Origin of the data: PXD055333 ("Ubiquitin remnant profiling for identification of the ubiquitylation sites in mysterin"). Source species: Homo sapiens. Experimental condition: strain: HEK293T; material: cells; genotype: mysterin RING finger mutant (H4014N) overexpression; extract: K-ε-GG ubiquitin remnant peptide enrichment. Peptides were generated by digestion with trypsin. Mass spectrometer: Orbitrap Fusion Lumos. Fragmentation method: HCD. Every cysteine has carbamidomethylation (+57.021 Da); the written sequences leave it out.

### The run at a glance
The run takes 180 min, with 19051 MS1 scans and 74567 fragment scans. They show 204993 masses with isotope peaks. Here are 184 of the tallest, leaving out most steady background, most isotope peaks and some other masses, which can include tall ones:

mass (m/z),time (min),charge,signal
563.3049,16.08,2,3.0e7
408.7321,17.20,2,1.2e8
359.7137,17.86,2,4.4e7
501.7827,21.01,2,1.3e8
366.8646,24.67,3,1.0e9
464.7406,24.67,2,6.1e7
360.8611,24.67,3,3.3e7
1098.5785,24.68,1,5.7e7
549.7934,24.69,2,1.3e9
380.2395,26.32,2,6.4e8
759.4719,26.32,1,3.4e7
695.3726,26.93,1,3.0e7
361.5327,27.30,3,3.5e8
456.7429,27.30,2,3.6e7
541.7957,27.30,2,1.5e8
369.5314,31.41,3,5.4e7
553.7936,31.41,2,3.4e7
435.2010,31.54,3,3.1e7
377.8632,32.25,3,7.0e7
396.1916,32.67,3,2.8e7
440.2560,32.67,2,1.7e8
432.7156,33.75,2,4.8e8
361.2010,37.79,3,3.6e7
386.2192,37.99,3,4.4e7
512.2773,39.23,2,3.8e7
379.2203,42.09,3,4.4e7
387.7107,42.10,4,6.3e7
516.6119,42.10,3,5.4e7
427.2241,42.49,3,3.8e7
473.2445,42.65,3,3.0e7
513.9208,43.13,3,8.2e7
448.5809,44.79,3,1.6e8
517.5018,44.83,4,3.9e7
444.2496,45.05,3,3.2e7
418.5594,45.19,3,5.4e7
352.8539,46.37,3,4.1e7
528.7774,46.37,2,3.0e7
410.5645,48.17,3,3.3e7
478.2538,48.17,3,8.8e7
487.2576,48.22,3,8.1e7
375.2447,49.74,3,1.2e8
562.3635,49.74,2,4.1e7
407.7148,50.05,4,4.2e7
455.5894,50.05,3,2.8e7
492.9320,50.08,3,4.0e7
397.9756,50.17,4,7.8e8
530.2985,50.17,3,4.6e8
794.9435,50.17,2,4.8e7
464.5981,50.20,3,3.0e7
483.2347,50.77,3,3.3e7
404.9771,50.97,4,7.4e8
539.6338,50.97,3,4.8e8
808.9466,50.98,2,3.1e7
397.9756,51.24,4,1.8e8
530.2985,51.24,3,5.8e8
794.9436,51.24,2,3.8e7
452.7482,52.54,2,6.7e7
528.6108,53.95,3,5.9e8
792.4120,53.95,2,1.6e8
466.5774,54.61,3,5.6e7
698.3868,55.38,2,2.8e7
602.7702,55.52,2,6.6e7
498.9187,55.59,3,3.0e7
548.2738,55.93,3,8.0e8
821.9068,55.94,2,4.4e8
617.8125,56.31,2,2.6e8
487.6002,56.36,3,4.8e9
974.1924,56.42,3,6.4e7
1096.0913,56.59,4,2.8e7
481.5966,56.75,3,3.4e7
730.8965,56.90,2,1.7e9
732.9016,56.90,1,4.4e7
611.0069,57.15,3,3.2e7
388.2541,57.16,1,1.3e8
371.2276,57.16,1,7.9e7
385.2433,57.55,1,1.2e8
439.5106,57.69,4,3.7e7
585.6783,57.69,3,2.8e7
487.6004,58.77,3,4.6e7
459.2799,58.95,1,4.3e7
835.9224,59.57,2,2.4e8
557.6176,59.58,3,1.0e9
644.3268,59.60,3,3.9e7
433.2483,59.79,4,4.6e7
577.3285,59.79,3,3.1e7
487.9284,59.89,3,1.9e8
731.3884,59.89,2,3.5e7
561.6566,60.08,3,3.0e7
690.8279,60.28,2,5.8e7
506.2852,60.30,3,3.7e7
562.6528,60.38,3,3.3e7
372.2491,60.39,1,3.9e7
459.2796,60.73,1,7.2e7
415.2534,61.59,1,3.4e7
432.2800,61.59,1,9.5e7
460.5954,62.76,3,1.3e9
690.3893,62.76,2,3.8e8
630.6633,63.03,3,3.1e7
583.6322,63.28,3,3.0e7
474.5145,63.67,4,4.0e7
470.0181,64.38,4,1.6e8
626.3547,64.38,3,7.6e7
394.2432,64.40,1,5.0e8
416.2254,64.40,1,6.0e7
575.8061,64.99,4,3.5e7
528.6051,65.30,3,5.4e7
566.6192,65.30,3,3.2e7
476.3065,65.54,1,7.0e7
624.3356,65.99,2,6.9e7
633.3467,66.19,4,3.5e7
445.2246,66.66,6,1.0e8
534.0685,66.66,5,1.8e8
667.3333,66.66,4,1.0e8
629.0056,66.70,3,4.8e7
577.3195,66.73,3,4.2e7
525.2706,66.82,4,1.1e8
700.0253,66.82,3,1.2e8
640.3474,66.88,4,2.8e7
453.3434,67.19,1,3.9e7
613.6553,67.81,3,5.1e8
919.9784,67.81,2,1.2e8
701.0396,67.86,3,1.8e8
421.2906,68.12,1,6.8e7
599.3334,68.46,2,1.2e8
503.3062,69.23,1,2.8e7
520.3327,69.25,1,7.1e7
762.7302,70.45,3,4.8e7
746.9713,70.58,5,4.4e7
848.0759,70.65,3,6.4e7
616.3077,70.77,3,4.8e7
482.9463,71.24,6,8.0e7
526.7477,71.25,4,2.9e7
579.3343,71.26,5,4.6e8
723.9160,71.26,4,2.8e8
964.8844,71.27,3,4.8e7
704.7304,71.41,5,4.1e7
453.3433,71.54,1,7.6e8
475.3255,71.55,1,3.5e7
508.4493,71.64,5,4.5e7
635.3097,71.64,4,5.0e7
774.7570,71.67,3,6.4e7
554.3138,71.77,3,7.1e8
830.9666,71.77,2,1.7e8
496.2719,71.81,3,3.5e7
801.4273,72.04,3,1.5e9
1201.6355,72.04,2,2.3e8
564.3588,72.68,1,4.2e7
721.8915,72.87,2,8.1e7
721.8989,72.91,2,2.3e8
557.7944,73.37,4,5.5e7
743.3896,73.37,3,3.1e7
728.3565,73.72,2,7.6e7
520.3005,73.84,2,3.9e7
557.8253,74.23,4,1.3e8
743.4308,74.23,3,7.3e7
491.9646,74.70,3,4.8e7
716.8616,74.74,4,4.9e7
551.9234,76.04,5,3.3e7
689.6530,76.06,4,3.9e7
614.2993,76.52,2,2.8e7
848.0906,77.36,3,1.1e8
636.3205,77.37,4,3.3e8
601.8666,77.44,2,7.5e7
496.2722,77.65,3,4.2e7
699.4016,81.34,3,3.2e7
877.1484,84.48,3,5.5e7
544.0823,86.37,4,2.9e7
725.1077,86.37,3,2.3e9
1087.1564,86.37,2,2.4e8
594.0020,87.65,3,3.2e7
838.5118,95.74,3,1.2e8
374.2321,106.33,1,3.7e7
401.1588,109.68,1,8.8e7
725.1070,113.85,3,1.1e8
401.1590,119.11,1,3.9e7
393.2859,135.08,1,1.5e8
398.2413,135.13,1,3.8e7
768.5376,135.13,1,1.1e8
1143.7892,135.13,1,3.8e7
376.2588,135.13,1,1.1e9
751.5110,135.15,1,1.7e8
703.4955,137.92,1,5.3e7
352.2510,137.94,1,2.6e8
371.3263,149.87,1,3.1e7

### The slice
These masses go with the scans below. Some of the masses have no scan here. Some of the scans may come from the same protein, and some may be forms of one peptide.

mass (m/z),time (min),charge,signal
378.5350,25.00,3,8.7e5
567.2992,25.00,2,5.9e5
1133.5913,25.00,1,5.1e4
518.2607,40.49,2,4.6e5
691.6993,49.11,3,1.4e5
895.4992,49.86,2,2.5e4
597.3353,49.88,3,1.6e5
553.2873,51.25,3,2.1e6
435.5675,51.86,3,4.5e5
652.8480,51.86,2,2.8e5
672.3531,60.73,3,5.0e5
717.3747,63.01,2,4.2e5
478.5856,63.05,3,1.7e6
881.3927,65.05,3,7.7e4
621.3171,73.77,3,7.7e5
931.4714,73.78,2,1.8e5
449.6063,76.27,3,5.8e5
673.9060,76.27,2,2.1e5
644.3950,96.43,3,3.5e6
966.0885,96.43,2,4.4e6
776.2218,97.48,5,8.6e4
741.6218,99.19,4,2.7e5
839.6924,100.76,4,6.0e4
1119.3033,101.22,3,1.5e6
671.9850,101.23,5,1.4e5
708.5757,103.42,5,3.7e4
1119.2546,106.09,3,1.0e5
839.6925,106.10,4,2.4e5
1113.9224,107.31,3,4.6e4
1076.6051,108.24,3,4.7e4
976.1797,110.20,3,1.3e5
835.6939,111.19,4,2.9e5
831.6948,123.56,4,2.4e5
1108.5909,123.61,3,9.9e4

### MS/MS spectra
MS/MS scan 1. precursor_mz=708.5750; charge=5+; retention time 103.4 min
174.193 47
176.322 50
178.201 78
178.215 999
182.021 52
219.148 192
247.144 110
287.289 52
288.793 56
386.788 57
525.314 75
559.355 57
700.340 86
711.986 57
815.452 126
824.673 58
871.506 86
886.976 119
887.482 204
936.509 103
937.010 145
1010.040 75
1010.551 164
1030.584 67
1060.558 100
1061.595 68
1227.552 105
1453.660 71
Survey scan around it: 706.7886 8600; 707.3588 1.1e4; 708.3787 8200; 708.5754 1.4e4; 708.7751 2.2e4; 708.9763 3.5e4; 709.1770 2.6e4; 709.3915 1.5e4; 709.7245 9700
Possible sequences:
1) FVIGN(deam)GK(gg)NLVDFTFVENVVHGHILAAEQLSR (50%)
2) FVIGNGK(gg)N(deam)LVDFTFVENVVHGHILAAEQLSR (10%)
What each peak is (best match):
* 219.15 = a2
* 247.14 = b2
* 886.98 = y16++
* 887.48 = y8
* 936.51 = y17++
* 937.01 = y17++ 13C
* 1010.04 = y18++
* 1060.56 = y19++

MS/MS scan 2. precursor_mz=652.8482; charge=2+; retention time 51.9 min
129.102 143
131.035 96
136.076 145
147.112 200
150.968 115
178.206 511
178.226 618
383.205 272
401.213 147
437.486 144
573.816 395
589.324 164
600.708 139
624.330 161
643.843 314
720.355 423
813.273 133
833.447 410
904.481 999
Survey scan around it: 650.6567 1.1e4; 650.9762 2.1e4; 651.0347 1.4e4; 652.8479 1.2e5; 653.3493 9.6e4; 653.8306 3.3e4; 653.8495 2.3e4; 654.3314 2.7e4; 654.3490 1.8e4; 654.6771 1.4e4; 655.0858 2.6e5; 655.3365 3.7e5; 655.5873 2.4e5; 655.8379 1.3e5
Possible sequences:
1) GTK(gg)ALMDEVVK (99%)
What each peak is:
* 129.10 = y1-H2O
* 147.11 = y1
* 383.21 = b3-H2O
* 401.21 = b3
* 573.82 = y9++
* 589.32 = y5
* 624.33 = y10++
* 643.84 = p-H2O++
* 720.36 = y6
* 833.45 = y7
* 904.48 = y8

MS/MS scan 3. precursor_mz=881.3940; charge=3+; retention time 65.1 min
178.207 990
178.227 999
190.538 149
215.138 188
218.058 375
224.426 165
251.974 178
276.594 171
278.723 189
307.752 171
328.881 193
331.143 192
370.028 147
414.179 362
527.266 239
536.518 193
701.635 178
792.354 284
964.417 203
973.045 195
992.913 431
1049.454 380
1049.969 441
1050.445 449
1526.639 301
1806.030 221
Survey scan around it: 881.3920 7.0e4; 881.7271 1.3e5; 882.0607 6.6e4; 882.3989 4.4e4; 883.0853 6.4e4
Possible sequences:
1) GCITIIGGGDTATCCAK(gg)WNTEDK (85%)
2) GCITIIGGGDTATCCAKWNTEDK(gg) (5%)
Same sequence; the site is what is uncertain.
What each peak is (best match):
* 218.06 = b2
* 331.14 = b3
* 414.18 = b4-H2O
* 527.27 = b5-H2O
* 792.35 = y6
* 992.91 = y17++
* 1049.45 = y18++
* 1526.64 = y11

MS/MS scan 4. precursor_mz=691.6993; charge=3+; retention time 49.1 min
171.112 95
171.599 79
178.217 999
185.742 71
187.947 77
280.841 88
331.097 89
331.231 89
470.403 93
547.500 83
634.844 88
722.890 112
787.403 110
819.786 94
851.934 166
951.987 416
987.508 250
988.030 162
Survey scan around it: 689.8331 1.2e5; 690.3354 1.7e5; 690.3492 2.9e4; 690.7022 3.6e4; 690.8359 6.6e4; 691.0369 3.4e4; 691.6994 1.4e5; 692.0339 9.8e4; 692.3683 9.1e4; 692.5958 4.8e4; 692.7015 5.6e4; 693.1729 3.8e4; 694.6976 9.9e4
Possible sequences:
1) VASLEESEGNK(gg)QDLKALK (45%)
2) VASLEESEGNKQDLK(gg)ALK (40%)
Same sequence; the site is what is uncertain.
What each peak is (best match):
* 171.11 = b2
* 331.23 = y3
* 722.89 = y12++
* 787.40 = y13++
* 851.93 = y14++
* 951.99 = y16++
* 987.51 = y17++

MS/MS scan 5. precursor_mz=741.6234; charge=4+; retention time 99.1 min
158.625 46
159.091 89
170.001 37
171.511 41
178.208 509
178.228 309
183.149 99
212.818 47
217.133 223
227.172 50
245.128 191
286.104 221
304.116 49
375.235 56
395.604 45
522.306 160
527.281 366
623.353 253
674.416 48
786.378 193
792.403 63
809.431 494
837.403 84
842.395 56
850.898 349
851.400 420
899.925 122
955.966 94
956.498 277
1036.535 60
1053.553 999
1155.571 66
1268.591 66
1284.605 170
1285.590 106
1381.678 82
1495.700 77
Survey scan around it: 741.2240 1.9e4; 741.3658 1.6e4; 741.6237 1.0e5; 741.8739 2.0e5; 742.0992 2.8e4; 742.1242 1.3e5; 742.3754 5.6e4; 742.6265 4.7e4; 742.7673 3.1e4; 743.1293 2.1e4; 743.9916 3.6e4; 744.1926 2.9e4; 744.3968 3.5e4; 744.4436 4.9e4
Possible sequences:
1) DSTLGGK(gg)AFHITNDEPIPFWTFLSR (90%)
What each peak is:
* 159.09 = W immonium
* 217.13 = internal PF-CO
* 245.13 = internal PF
* 286.10 = b3-H2O
* 304.12 = b3
* 375.24 = y3
* 522.31 = y4
* 527.28 = y8++
* 623.35 = y5
* 786.38 = b14++
* 792.40 = y6-NH3
* 809.43 = y6
* 850.90 = b15++
* 851.40 = b15++ 13C
* 955.97 = b17++
* 956.50 = y7
* 1036.54 = y8-NH3
* 1053.55 = y8

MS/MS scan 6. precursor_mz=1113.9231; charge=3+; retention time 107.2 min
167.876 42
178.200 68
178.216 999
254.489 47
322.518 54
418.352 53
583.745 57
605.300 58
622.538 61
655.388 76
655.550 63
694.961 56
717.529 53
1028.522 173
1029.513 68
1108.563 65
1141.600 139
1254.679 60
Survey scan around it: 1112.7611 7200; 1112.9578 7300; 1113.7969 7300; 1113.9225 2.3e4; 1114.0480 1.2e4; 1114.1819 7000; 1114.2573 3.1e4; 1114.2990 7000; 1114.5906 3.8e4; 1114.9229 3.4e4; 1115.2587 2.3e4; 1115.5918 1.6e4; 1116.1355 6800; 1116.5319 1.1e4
Possible sequences:
1) VADKIQLINNM(ox)LDKVNEMIIGGGMAFTFLK (35%)
2) VADKIQLINNMLDKVNEM(ox)IIGGGMAFTFLK (25%)
Same sequence; the site is what is uncertain.
What each peak is (best match):
* 655.39 = b6
* 1028.52 = y10
* 1141.60 = y11
* 1254.68 = y12

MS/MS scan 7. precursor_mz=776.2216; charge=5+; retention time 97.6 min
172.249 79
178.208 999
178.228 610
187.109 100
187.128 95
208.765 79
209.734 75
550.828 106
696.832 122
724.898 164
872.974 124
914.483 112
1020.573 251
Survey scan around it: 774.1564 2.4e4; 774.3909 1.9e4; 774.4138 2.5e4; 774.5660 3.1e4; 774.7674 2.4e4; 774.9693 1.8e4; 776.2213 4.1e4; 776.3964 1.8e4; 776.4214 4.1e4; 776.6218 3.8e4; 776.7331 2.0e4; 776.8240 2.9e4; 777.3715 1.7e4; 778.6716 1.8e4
Possible sequences:
1) SVVLMSHLGRPDGVPMPDK(gg)YSLEPVAVELKSLLGK with an M+1 precursor (30%)
2) SVVLMSHLGRPDGVPMPDKYSLEPVAVELK(gg)SLLGK with an M+1 precursor (25%)
3) SVVLMSHLGRPDGVPMPDKYSLEPVAVELKSLLGK(gg) with an M+1 precursor (5%)
Same sequence; the site is what is uncertain.
What each peak is (best match):
* 187.11 = b2
* 724.90 = b14++

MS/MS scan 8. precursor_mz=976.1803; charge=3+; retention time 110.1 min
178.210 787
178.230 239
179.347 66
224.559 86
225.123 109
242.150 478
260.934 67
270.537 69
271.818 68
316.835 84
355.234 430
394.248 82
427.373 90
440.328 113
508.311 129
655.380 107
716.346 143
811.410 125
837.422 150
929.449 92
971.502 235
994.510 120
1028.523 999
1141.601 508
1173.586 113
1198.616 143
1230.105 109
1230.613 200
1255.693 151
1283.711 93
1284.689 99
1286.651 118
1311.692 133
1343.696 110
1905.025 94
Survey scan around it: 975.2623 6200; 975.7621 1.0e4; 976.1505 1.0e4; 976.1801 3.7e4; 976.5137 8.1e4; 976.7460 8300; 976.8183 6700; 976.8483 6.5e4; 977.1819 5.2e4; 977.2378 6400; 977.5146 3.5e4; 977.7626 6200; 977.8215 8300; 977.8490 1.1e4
Possible sequences:
1) IQLINNM(ox)LDKVNEMIIGGGMAFTFLK (45%)
2) IQLINNMLDKVNEM(ox)IIGGGMAFTFLK (45%)
Same sequence; the site is what is uncertain.
What each peak is (best match):
* 225.12 = b2-NH3
* 242.15 = b2
* 355.23 = b3
* 508.31 = y4
* 655.38 = y5
* 971.50 = y9
* 1028.52 = y10
* 1141.60 = y11
* 1230.11 = y22++
* 1230.61 = y22++ 13C
* 1286.65 = y23++

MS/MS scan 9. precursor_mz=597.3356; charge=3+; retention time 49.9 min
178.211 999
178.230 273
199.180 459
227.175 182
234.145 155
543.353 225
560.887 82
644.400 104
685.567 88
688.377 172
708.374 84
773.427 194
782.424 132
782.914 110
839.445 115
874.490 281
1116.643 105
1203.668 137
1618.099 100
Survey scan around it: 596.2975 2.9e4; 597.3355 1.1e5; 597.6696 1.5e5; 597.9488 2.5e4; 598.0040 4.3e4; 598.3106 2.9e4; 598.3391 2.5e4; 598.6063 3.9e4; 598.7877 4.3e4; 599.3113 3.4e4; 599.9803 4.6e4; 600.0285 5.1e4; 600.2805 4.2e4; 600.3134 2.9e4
Possible sequences:
1) IISTTASK(gg)TETPIVSK (99%)
What each peak is:
* 199.18 = a2
* 227.18 = b2
* 234.15 = y2
* 543.35 = y5
* 644.40 = y6
* 688.38 = y12++
* 773.43 = y7
* 782.42 = y14++
* 874.49 = y8
* 1116.64 = y9
* 1203.67 = y10

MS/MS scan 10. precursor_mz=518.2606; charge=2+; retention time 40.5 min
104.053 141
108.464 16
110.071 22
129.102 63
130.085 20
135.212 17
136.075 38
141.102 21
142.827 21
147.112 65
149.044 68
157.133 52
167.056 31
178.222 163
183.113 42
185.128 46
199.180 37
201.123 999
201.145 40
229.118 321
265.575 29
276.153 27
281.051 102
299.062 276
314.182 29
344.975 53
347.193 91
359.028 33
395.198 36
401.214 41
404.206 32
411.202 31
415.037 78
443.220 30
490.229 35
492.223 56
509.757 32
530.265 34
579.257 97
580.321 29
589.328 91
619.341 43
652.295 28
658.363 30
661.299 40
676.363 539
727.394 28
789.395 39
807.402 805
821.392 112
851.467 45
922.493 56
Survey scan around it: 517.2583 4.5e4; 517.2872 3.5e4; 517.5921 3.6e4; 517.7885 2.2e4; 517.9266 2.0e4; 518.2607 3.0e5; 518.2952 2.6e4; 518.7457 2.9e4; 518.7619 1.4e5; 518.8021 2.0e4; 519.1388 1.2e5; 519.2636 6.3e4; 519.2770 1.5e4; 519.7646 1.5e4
Possible sequences:
1) DLMSK(gg)AEK (99%)
What each peak is:
* 104.05 = M immonium
* 129.10 = y1-H2O
* 130.09 = y1-NH3
* 147.11 = y1
* 201.12 = a2
* 229.12 = b2
* 276.15 = y2
* 314.18 = internal K(gg)A
* 347.19 = y3
* 395.20 = y6-H2O++
* 401.21 = internal SK(gg)A
* 404.21 = y6++
* 589.33 = y4
* 676.36 = y5
* 789.40 = y6-H2O
* 807.40 = y6

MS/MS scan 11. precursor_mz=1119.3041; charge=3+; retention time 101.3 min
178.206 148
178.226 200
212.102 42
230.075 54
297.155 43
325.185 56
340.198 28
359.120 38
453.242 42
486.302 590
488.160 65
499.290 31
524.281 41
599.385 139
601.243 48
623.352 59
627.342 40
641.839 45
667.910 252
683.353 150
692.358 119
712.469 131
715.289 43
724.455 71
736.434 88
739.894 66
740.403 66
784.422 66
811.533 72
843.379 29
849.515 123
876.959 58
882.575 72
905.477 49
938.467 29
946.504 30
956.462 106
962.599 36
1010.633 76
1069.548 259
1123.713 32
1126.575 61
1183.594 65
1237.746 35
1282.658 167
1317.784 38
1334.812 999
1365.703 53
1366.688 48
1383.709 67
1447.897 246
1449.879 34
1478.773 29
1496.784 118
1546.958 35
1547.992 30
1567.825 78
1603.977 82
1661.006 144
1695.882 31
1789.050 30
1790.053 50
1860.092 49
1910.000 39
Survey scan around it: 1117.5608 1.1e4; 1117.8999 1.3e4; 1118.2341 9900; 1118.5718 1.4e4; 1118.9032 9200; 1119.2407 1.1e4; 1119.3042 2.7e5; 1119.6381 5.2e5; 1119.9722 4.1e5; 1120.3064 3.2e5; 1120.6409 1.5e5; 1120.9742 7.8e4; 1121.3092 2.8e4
Possible sequences:
1) NDEELNKLLGGVTIAQGGVLPNIQAVLLPK(gg)K (99%)
What each peak is:
* 212.10 = internal PN
* 230.08 = b2
* 325.19 = internal LPN
* 340.20 = internal PK(gg)
* 359.12 = b3
* 453.24 = internal PNIQ
* 486.30 = y3
* 488.16 = b4
* 524.28 = internal PNIQA
* 599.39 = y4
* 601.24 = b5
* 623.35 = internal PNIQAV
* 641.84 = b12++
* 667.91 = y11++
* 683.35 = b13-H2O++
* 692.36 = b13++
* 712.47 = y5
* 715.29 = b6
* 724.46 = y12++
* 739.89 = b14-H2O++
* 784.42 = b15++
* 811.53 = y6
* 843.38 = b7
* 876.96 = b17++
* 882.58 = y7
* 905.48 = b18++
* 938.47 = b8-H2O
* 946.50 = b19-NH3++
* 956.46 = b8
* 1010.63 = y8
* 1069.55 = b9
* 1123.71 = y9
* 1126.58 = b10
* 1183.59 = b11
* 1237.75 = y10
* 1282.66 = b12
* 1317.78 = y11-NH3
* 1334.81 = y11
* 1365.70 = b13-H2O
* 1366.69 = b13-NH3
* 1383.71 = b13
* 1447.90 = y12
* 1478.77 = b14-H2O
* 1496.78 = b14
* 1546.96 = y13
* 1567.83 = b15
* 1603.98 = y14
* 1661.01 = y15
* 1695.88 = b16
* 1789.05 = y16
* 1790.05 = y16 13C
* 1860.09 = y17

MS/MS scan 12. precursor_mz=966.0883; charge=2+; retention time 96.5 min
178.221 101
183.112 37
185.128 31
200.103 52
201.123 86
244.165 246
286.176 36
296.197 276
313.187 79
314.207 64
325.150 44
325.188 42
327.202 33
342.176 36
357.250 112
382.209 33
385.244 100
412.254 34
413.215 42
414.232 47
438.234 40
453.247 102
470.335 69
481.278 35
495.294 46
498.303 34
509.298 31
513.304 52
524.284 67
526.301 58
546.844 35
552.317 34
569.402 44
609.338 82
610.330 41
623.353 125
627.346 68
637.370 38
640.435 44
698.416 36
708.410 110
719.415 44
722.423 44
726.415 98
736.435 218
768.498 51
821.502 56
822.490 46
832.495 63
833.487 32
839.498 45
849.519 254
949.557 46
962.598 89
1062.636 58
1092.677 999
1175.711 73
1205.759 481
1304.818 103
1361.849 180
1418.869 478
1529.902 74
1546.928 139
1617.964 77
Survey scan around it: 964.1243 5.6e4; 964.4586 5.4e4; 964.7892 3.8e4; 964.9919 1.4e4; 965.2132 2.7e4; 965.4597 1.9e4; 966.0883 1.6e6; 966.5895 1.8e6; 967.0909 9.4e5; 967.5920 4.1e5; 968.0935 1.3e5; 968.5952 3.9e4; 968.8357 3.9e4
Possible sequences:
1) VTIAQGGVLPNIQAVLLPK (99%)
What each peak is:
* 183.11 = b2-H2O
* 185.13 = internal IA
* 200.10 = internal AQ
* 201.12 = b2
* 244.17 = y2
* 286.18 = internal TIA
* 296.20 = b3-H2O
* 313.19 = internal IAQ
* 314.21 = b3
* 325.19 = internal LPN
* 327.20 = internal GGVL
* 342.18 = internal QGGV
* 357.25 = y3
* 385.24 = b4
* 412.25 = internal IQAV
* 414.23 = internal TIAQ
* 453.25 = internal PNIQ
* 470.34 = y4
* 495.29 = b5-H2O
* 513.30 = b5
* 524.28 = internal PNIQA
* 546.84 = y10++
* 552.32 = b6-H2O
* 569.40 = y5
* 609.34 = b7-H2O
* 623.35 = internal PNIQAV
* 627.35 = b7
* 640.44 = y6
* 698.42 = a8
* 708.41 = b8-H2O
* 726.42 = b8
* 768.50 = y7
* 839.50 = b9
* 1092.68 = y10
* 1205.76 = y11
* 1304.82 = y12
* 1361.85 = y13
* 1418.87 = y14
* 1529.90 = y15-NH3
* 1546.93 = y15
* 1617.96 = y16

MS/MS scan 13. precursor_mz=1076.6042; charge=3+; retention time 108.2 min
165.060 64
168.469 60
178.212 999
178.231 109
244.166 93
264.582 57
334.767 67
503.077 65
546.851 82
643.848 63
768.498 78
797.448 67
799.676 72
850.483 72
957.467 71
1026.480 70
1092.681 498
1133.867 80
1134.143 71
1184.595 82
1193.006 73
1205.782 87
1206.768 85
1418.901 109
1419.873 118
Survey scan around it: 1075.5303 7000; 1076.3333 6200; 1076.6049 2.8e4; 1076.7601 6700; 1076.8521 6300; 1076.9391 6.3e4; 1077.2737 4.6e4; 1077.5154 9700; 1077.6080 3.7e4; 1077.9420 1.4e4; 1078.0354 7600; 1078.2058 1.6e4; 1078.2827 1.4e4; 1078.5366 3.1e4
Against scan 12, the neutral mass is about 1296.63 Da heavier. Recurring here: scan 12's y2, y7, y10, y10++ and y11.
Possible sequences:
1) NDEELNK(gg)LLGGVTIAQGGVLPNIQAVLLPK (60%)
What each peak is:
* 244.17 = y2
* 546.85 = y10++
* 768.50 = y7
* 1092.68 = y10
* 1205.78 = y11
* 1418.90 = y14

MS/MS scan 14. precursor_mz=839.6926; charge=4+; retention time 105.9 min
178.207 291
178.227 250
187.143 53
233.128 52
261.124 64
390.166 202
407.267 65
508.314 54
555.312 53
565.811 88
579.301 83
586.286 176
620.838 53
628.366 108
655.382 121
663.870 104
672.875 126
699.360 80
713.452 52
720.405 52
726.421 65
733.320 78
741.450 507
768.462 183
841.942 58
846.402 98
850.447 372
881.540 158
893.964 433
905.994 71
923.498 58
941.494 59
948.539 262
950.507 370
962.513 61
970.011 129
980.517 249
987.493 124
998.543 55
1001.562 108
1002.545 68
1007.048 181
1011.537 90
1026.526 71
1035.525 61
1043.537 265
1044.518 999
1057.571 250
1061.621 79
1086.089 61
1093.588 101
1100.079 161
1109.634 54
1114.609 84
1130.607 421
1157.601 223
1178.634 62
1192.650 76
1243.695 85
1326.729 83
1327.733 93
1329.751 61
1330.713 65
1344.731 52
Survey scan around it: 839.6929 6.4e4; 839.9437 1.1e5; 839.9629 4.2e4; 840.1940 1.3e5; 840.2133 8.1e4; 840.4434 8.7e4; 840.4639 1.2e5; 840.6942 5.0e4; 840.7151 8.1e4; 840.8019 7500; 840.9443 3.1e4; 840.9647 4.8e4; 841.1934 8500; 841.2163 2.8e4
Possible sequences:
1) VADKIQLINNMLDKVNEM(ox)IIGGGM(ox)AFTFLK (90%)
What each peak is:
* 390.17 = internal EM(ox)I
* 407.27 = y3
* 508.31 = y4
* 555.31 = b10++
* 579.30 = y11++
* 620.84 = b11++
* 655.38 = b6
* 726.42 = y6
* 768.46 = b7
* 881.54 = b8
* 923.50 = y9-CH4SO
* 970.01 = b17++
* 980.52 = y10-CH4SO
* 987.49 = y9
* 1026.53 = y10-H2O
* 1043.54 = b18++
* 1044.52 = y10
* 1100.08 = b19++
* 1109.63 = b10
* 1157.60 = y11
Likely also present: KGELSIIPYEITLLSPCLHMLPHLHFGLK/4 at m/z 839.96, with b6 628.37, b7 741.45, y8 948.54, b9 1001.56, y9 1061.62, b10 1130.61, b11 1243.70

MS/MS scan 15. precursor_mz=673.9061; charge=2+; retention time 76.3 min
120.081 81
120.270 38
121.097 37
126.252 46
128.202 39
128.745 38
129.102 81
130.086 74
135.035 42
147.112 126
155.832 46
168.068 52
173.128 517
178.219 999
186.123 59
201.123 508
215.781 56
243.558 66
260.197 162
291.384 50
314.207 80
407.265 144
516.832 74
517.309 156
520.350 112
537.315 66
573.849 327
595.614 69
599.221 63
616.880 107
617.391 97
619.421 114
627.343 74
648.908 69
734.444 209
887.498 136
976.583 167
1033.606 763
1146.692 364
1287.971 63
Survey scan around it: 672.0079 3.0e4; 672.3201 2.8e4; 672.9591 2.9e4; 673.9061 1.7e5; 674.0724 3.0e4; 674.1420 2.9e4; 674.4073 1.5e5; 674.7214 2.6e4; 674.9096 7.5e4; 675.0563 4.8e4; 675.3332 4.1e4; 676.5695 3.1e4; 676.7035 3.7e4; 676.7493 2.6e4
Possible sequences:
1) SLLGK(gg)DVLFLK (99%)
What each peak is:
* 120.08 = F immonium
* 129.10 = y1-H2O
* 130.09 = y1-NH3
* 147.11 = y1
* 173.13 = a2
* 201.12 = b2
* 260.20 = y2
* 314.21 = b3
* 407.27 = y3
* 517.31 = y8++
* 520.35 = y4
* 573.85 = y9++
* 619.42 = y5
* 734.44 = y6
* 976.58 = y7
* 1033.61 = y8
* 1146.69 = y9

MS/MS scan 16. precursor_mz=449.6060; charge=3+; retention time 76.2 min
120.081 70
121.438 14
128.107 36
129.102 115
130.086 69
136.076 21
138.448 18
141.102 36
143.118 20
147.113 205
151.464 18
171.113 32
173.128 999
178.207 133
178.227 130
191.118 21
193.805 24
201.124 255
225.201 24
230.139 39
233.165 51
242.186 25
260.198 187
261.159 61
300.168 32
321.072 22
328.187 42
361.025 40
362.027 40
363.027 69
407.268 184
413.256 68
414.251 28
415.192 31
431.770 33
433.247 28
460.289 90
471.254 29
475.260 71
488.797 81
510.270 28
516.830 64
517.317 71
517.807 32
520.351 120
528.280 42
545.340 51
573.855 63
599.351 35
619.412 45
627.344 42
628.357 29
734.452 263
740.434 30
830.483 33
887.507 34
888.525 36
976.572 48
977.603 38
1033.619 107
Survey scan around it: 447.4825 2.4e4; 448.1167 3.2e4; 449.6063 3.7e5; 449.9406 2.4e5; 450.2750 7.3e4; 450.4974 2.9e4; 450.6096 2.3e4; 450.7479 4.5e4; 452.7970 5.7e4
Same neutral mass as scan 15, in a different charge state and at about the same time. The peaks in common include that scan's y2, y3, y4, y5, y6, y7, y8 and y9++.
Possible sequences:
1) SLLGK(gg)DVLFLK (99%)
What each peak is:
* 120.08 = F immonium
* 129.10 = y1-H2O
* 130.09 = y1-NH3
* 143.12 = internal LG-CO
* 147.11 = y1
* 171.11 = internal LG
* 173.13 = a2
* 201.12 = b2
* 233.17 = internal LF-CO
* 242.19 = y2-H2O
* 260.20 = y2
* 261.16 = internal LF
* 300.17 = internal GK(gg)
* 328.19 = internal DVL
* 407.27 = y3
* 415.19 = internal GK(gg)D
* 475.26 = internal DVLF
* 488.80 = y7++
* 520.35 = y4
* 528.28 = internal LGK(gg)D
* 573.86 = y9++
* 619.41 = y5
* 734.45 = y6
* 976.57 = y7
* 1033.62 = y8

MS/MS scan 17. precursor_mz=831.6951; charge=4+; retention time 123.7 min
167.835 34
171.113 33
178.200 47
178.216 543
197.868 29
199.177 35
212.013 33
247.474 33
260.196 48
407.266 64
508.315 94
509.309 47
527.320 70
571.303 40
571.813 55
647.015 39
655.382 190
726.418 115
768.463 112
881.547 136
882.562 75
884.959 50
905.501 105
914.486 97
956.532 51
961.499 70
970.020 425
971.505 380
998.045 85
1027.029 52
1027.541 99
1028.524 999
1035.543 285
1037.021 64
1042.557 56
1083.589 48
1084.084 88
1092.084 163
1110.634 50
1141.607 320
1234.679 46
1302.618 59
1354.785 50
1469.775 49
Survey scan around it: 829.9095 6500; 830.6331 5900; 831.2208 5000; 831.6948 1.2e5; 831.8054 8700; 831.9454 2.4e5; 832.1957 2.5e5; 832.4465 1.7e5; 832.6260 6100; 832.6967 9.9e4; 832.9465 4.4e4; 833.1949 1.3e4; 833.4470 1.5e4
Against scan 14, the neutral mass is about 31.99 Da lighter. Recurring here: scan 14's b6, b7, b8, b17++, y3, y4 and y6.
Possible sequences:
1) VADKIQLINNMLDKVNEMIIGGGMAFTFLK (99%)
What each peak is:
* 171.11 = b2
* 260.20 = y2
* 407.27 = y3
* 508.32 = y4
* 509.31 = b5-H2O
* 527.32 = b5
* 571.30 = y11++
* 647.02 = b17+++
* 655.38 = b6
* 726.42 = y6
* 768.46 = b7
* 881.55 = b8
* 905.50 = b16++
* 914.49 = y8
* 961.50 = b17-NH3++
* 970.02 = b17++
* 971.51 = y9
* 1027.03 = b18-NH3++
* 1028.52 = y10
* 1035.54 = b18++
* 1042.56 = y19++
* 1092.08 = b19++
* 1141.61 = y11

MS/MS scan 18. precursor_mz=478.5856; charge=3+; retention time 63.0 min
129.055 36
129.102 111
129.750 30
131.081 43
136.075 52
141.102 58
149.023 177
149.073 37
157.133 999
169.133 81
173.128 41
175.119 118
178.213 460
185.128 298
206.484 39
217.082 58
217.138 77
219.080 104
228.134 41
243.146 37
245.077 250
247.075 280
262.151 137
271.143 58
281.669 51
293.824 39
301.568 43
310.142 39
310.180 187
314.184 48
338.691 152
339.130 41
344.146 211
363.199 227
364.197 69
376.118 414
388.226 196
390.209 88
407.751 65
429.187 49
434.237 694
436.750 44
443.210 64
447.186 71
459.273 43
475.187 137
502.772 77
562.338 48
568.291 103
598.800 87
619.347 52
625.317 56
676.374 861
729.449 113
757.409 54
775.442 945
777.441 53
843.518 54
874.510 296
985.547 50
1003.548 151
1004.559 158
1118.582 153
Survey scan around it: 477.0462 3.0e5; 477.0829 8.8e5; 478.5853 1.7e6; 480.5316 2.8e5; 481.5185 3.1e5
Possible sequences:
1) ALMDEVVK(gg)ATSR (99%)
What each peak is:
* 157.13 = a2
* 175.12 = y1
* 185.13 = b2
* 217.08 = internal DE-CO
* 219.08 = internal MD-CO
* 245.08 = internal DE
* 247.08 = internal MD
* 262.15 = y2
* 314.18 = internal K(gg)A
* 338.69 = y5++
* 344.15 = internal DEV
* 363.20 = y3
* 376.12 = internal MDE
* 388.23 = y6++
* 434.24 = y4
* 475.19 = internal MDEV
* 625.32 = y10++
* 676.37 = y5
* 775.44 = y6
* 874.51 = y7
* 985.55 = y8-H2O
* 1003.55 = y8
* 1004.56 = y8 13C
* 1118.58 = y9

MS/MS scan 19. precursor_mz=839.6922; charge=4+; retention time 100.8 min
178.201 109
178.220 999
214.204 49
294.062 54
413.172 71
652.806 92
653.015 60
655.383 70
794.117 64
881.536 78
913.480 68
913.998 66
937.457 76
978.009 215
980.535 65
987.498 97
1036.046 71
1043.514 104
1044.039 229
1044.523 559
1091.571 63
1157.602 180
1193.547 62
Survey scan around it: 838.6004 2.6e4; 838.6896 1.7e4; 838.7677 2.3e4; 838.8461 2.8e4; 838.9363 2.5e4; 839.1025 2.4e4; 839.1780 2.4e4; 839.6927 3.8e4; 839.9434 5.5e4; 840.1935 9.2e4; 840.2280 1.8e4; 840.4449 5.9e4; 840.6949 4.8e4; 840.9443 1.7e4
Same precursor as scan 14, but 5 min earlier. A modification may sit on another residue here, which would move the fragments between the two sites. Recurring here: that scan's b6, b8, y9, y10 and y11.
Possible sequences:
1) VADKIQLINNM(ox)LDKVNEMIIGGGM(ox)AFTFLK (55%)
What each peak is:
* 655.38 = b6
* 881.54 = b8
* 913.48 = b16++
* 978.01 = b17++
* 987.50 = y9
* 1044.52 = y10
* 1091.57 = b19-NH3++
* 1157.60 = y11

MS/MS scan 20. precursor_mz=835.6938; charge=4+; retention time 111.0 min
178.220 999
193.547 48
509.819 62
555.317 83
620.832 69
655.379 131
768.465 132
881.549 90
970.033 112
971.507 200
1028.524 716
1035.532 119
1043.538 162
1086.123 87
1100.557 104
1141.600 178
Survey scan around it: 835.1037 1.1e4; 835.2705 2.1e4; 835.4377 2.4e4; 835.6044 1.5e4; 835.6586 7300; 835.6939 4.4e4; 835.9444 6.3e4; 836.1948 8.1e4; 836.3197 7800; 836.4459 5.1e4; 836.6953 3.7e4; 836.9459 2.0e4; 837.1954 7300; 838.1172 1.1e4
Compared with scan 14, the neutral mass is about 16.00 Da lighter. Shared peaks include that scan's b6, b7, b8, b10++, b11++, b17++ and b18++. Shifted by that mass: scan 14's y9 to 971.51, y10 to 1028.52, y11 to 1141.60.
Possible sequences:
1) VADKIQLINNMLDKVNEM(ox)IIGGGMAFTFLK (60%)
2) VADKIQLINNM(ox)LDKVNEMIIGGGMAFTFLK (30%)
Same sequence; the site is what is uncertain.
What each peak is (best match):
* 555.32 = b10++
* 620.83 = b11++
* 655.38 = b6
* 768.47 = b7
* 881.55 = b8
* 970.03 = b17++
* 971.51 = y9
* 1028.52 = y10
* 1043.54 = b18++
* 1141.60 = y11

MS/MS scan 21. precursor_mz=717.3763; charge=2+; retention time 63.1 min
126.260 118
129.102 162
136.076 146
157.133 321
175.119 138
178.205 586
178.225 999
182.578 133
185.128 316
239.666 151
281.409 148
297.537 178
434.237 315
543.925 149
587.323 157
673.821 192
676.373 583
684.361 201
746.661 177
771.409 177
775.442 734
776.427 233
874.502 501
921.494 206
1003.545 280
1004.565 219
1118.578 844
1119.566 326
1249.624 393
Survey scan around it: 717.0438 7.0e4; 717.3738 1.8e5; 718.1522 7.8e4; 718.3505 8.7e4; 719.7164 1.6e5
Same neutral mass as scan 18, in a different charge state and at about the same time. Recurring here: scan 18's b2, y1, y4, y5, y6, y7, y8 and y9.
Possible sequences:
1) ALMDEVVK(gg)ATSR (99%)
What each peak is:
* 157.13 = a2
* 175.12 = y1
* 185.13 = b2
* 434.24 = y4
* 676.37 = y5
* 775.44 = y6
* 874.50 = y7
* 1003.55 = y8
* 1118.58 = y9
* 1249.62 = y10

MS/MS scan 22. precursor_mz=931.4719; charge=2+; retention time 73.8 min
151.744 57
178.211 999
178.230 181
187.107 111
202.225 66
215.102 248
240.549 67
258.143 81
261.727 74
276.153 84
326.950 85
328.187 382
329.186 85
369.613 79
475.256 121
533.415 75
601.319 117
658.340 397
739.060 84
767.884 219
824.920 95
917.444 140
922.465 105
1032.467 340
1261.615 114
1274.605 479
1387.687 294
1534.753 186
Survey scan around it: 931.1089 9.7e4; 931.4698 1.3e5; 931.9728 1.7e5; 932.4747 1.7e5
Possible sequences:
1) DVLFLK(gg)DCVGPEVEK (99%)
What each peak is:
* 187.11 = a2
* 215.10 = b2
* 258.14 = y2-H2O
* 276.15 = y2
* 328.19 = b3
* 475.26 = b4
* 601.32 = y5
* 658.34 = y6
* 767.88 = y12++
* 917.44 = y8
* 922.47 = p-H2O++
* 1032.47 = y9
* 1261.62 = b10
* 1274.61 = y10
* 1387.69 = y11
* 1534.75 = y12

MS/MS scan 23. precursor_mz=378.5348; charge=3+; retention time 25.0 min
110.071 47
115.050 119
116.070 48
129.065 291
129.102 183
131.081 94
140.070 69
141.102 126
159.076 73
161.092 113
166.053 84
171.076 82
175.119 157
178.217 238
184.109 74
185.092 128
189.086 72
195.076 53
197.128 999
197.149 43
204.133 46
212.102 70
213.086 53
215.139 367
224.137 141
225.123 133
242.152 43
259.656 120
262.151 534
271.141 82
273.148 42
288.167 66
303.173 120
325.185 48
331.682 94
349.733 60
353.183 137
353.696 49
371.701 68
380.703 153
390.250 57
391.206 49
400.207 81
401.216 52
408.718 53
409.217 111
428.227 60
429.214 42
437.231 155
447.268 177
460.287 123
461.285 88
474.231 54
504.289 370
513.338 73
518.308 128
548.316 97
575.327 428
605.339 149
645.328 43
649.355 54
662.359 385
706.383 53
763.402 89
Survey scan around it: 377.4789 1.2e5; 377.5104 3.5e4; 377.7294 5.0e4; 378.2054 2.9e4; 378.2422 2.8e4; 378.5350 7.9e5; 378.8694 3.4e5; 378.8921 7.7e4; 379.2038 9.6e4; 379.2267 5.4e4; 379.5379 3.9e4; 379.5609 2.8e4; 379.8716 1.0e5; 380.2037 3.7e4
Possible sequences:
1) EIQTSAK(gg)SR (99%)
What each peak is:
* 175.12 = y1
* 215.14 = a2
* 225.12 = b2-H2O
* 262.15 = y2
* 288.17 = y4++
* 331.68 = y5++
* 353.18 = b3-H2O
* 401.22 = internal SAK(gg)
* 437.23 = y7-H2O++
* 504.29 = y3
* 575.33 = y4
* 645.33 = y5-NH3
* 662.36 = y5
* 763.40 = y6

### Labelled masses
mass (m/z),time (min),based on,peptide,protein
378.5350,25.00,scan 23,EIQTSAK(gg)SR,CKAP4
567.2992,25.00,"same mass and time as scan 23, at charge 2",EIQTSAK(gg)SR,CKAP4
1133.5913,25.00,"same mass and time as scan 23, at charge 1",EIQTSAK(gg)SR,CKAP4
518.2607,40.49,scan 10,DLMSK(gg)AEK,PGK1
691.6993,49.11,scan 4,VASLEESEGNK(gg)QDLKALK (site uncertain),CKAP4
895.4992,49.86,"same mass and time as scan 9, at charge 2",IISTTASK(gg)TETPIVSK,VAPB
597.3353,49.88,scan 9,IISTTASK(gg)TETPIVSK,VAPB
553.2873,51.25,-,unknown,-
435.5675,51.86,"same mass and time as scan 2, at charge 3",GTK(gg)ALMDEVVK,PGK1
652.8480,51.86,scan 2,GTK(gg)ALMDEVVK,PGK1
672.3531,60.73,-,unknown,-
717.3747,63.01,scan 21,ALMDEVVK(gg)ATSR,PGK1
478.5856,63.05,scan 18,ALMDEVVK(gg)ATSR,PGK1
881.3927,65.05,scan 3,GCITIIGGGDTATCCAK(gg)WNTEDK (site uncertain),PGK1
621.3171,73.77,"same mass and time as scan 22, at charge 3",DVLFLK(gg)DCVGPEVEK,PGK1
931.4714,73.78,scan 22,DVLFLK(gg)DCVGPEVEK,PGK1
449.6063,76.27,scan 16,SLLGK(gg)DVLFLK,PGK1 (or a close relative)
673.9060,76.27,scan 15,SLLGK(gg)DVLFLK,PGK1 (or a close relative)
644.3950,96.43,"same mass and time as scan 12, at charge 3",VTIAQGGVLPNIQAVLLPK,H2AX (or a close relative)
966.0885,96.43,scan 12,VTIAQGGVLPNIQAVLLPK,H2AX (or a close relative)
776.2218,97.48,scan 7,SVVLMSHLGRPDGVPMPDK(gg)YSLEPVAVELKSLLGK with an M+1 precursor (only a guess),"PGK1, if the peptide is right"
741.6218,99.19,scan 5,DSTLGGK(gg)AFHITNDEPIPFWTFLSR,NSDHL
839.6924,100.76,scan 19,VADKIQLINNM(ox)LDKVNEMIIGGGM(ox)AFTFLK (uncertain),"PGK1, if the peptide is right"
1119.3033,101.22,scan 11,NDEELNKLLGGVTIAQGGVLPNIQAVLLPK(gg)K,H2AX (or a close relative)
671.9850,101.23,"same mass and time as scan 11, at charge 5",NDEELNKLLGGVTIAQGGVLPNIQAVLLPK(gg)K,H2AX (or a close relative)
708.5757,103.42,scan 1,FVIGN(deam)GK(gg)NLVDFTFVENVVHGHILAAEQLSR (only a guess),"NSDHL, if the peptide is right"
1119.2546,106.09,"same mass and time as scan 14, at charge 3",VADKIQLINNMLDKVNEM(ox)IIGGGM(ox)AFTFLK,PGK1
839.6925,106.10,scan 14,VADKIQLINNMLDKVNEM(ox)IIGGGM(ox)AFTFLK,PGK1
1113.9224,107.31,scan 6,VADKIQLINNM(ox)LDKVNEMIIGGGMAFTFLK (only a guess),"PGK1, if the peptide is right"
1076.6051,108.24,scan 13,NDEELNK(gg)LLGGVTIAQGGVLPNIQAVLLPK (uncertain),"H2AX (or a close relative), if the peptide is right"
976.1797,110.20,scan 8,IQLINNM(ox)LDKVNEMIIGGGMAFTFLK (site uncertain),PGK1
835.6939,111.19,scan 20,VADKIQLINNMLDKVNEM(ox)IIGGGMAFTFLK (site uncertain),PGK1
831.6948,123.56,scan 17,VADKIQLINNMLDKVNEMIIGGGMAFTFLK,PGK1
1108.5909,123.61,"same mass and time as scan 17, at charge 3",VADKIQLINNMLDKVNEMIIGGGMAFTFLK,PGK1

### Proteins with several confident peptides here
- Scans 2, 3, 8, 10, 14, 15, 16, 17, 18, 20, 21 and 22: 8 peptides of Phosphoglycerate kinase 1 (PGK1, P00558). These scans cover residues 87-106, 217-246, 268-275 and 351-388 of its 417 residues. 1 of the peptides could also come from a close relative. Scans 6, 7 and 19 may belong here too.
- Scans 4 and 23: 2 peptides of Cytoskeleton-associated protein 4 (CKAP4, Q07065). These scans cover residues 273-290 and 295-303 of its 602 residues.
- Scans 11 and 12: 2 peptides of Histone H2AX (H2AX, P16104). These scans cover residues 90-120 of its 143 residues. Each could also come from a close relative. Scan 13 may belong here too.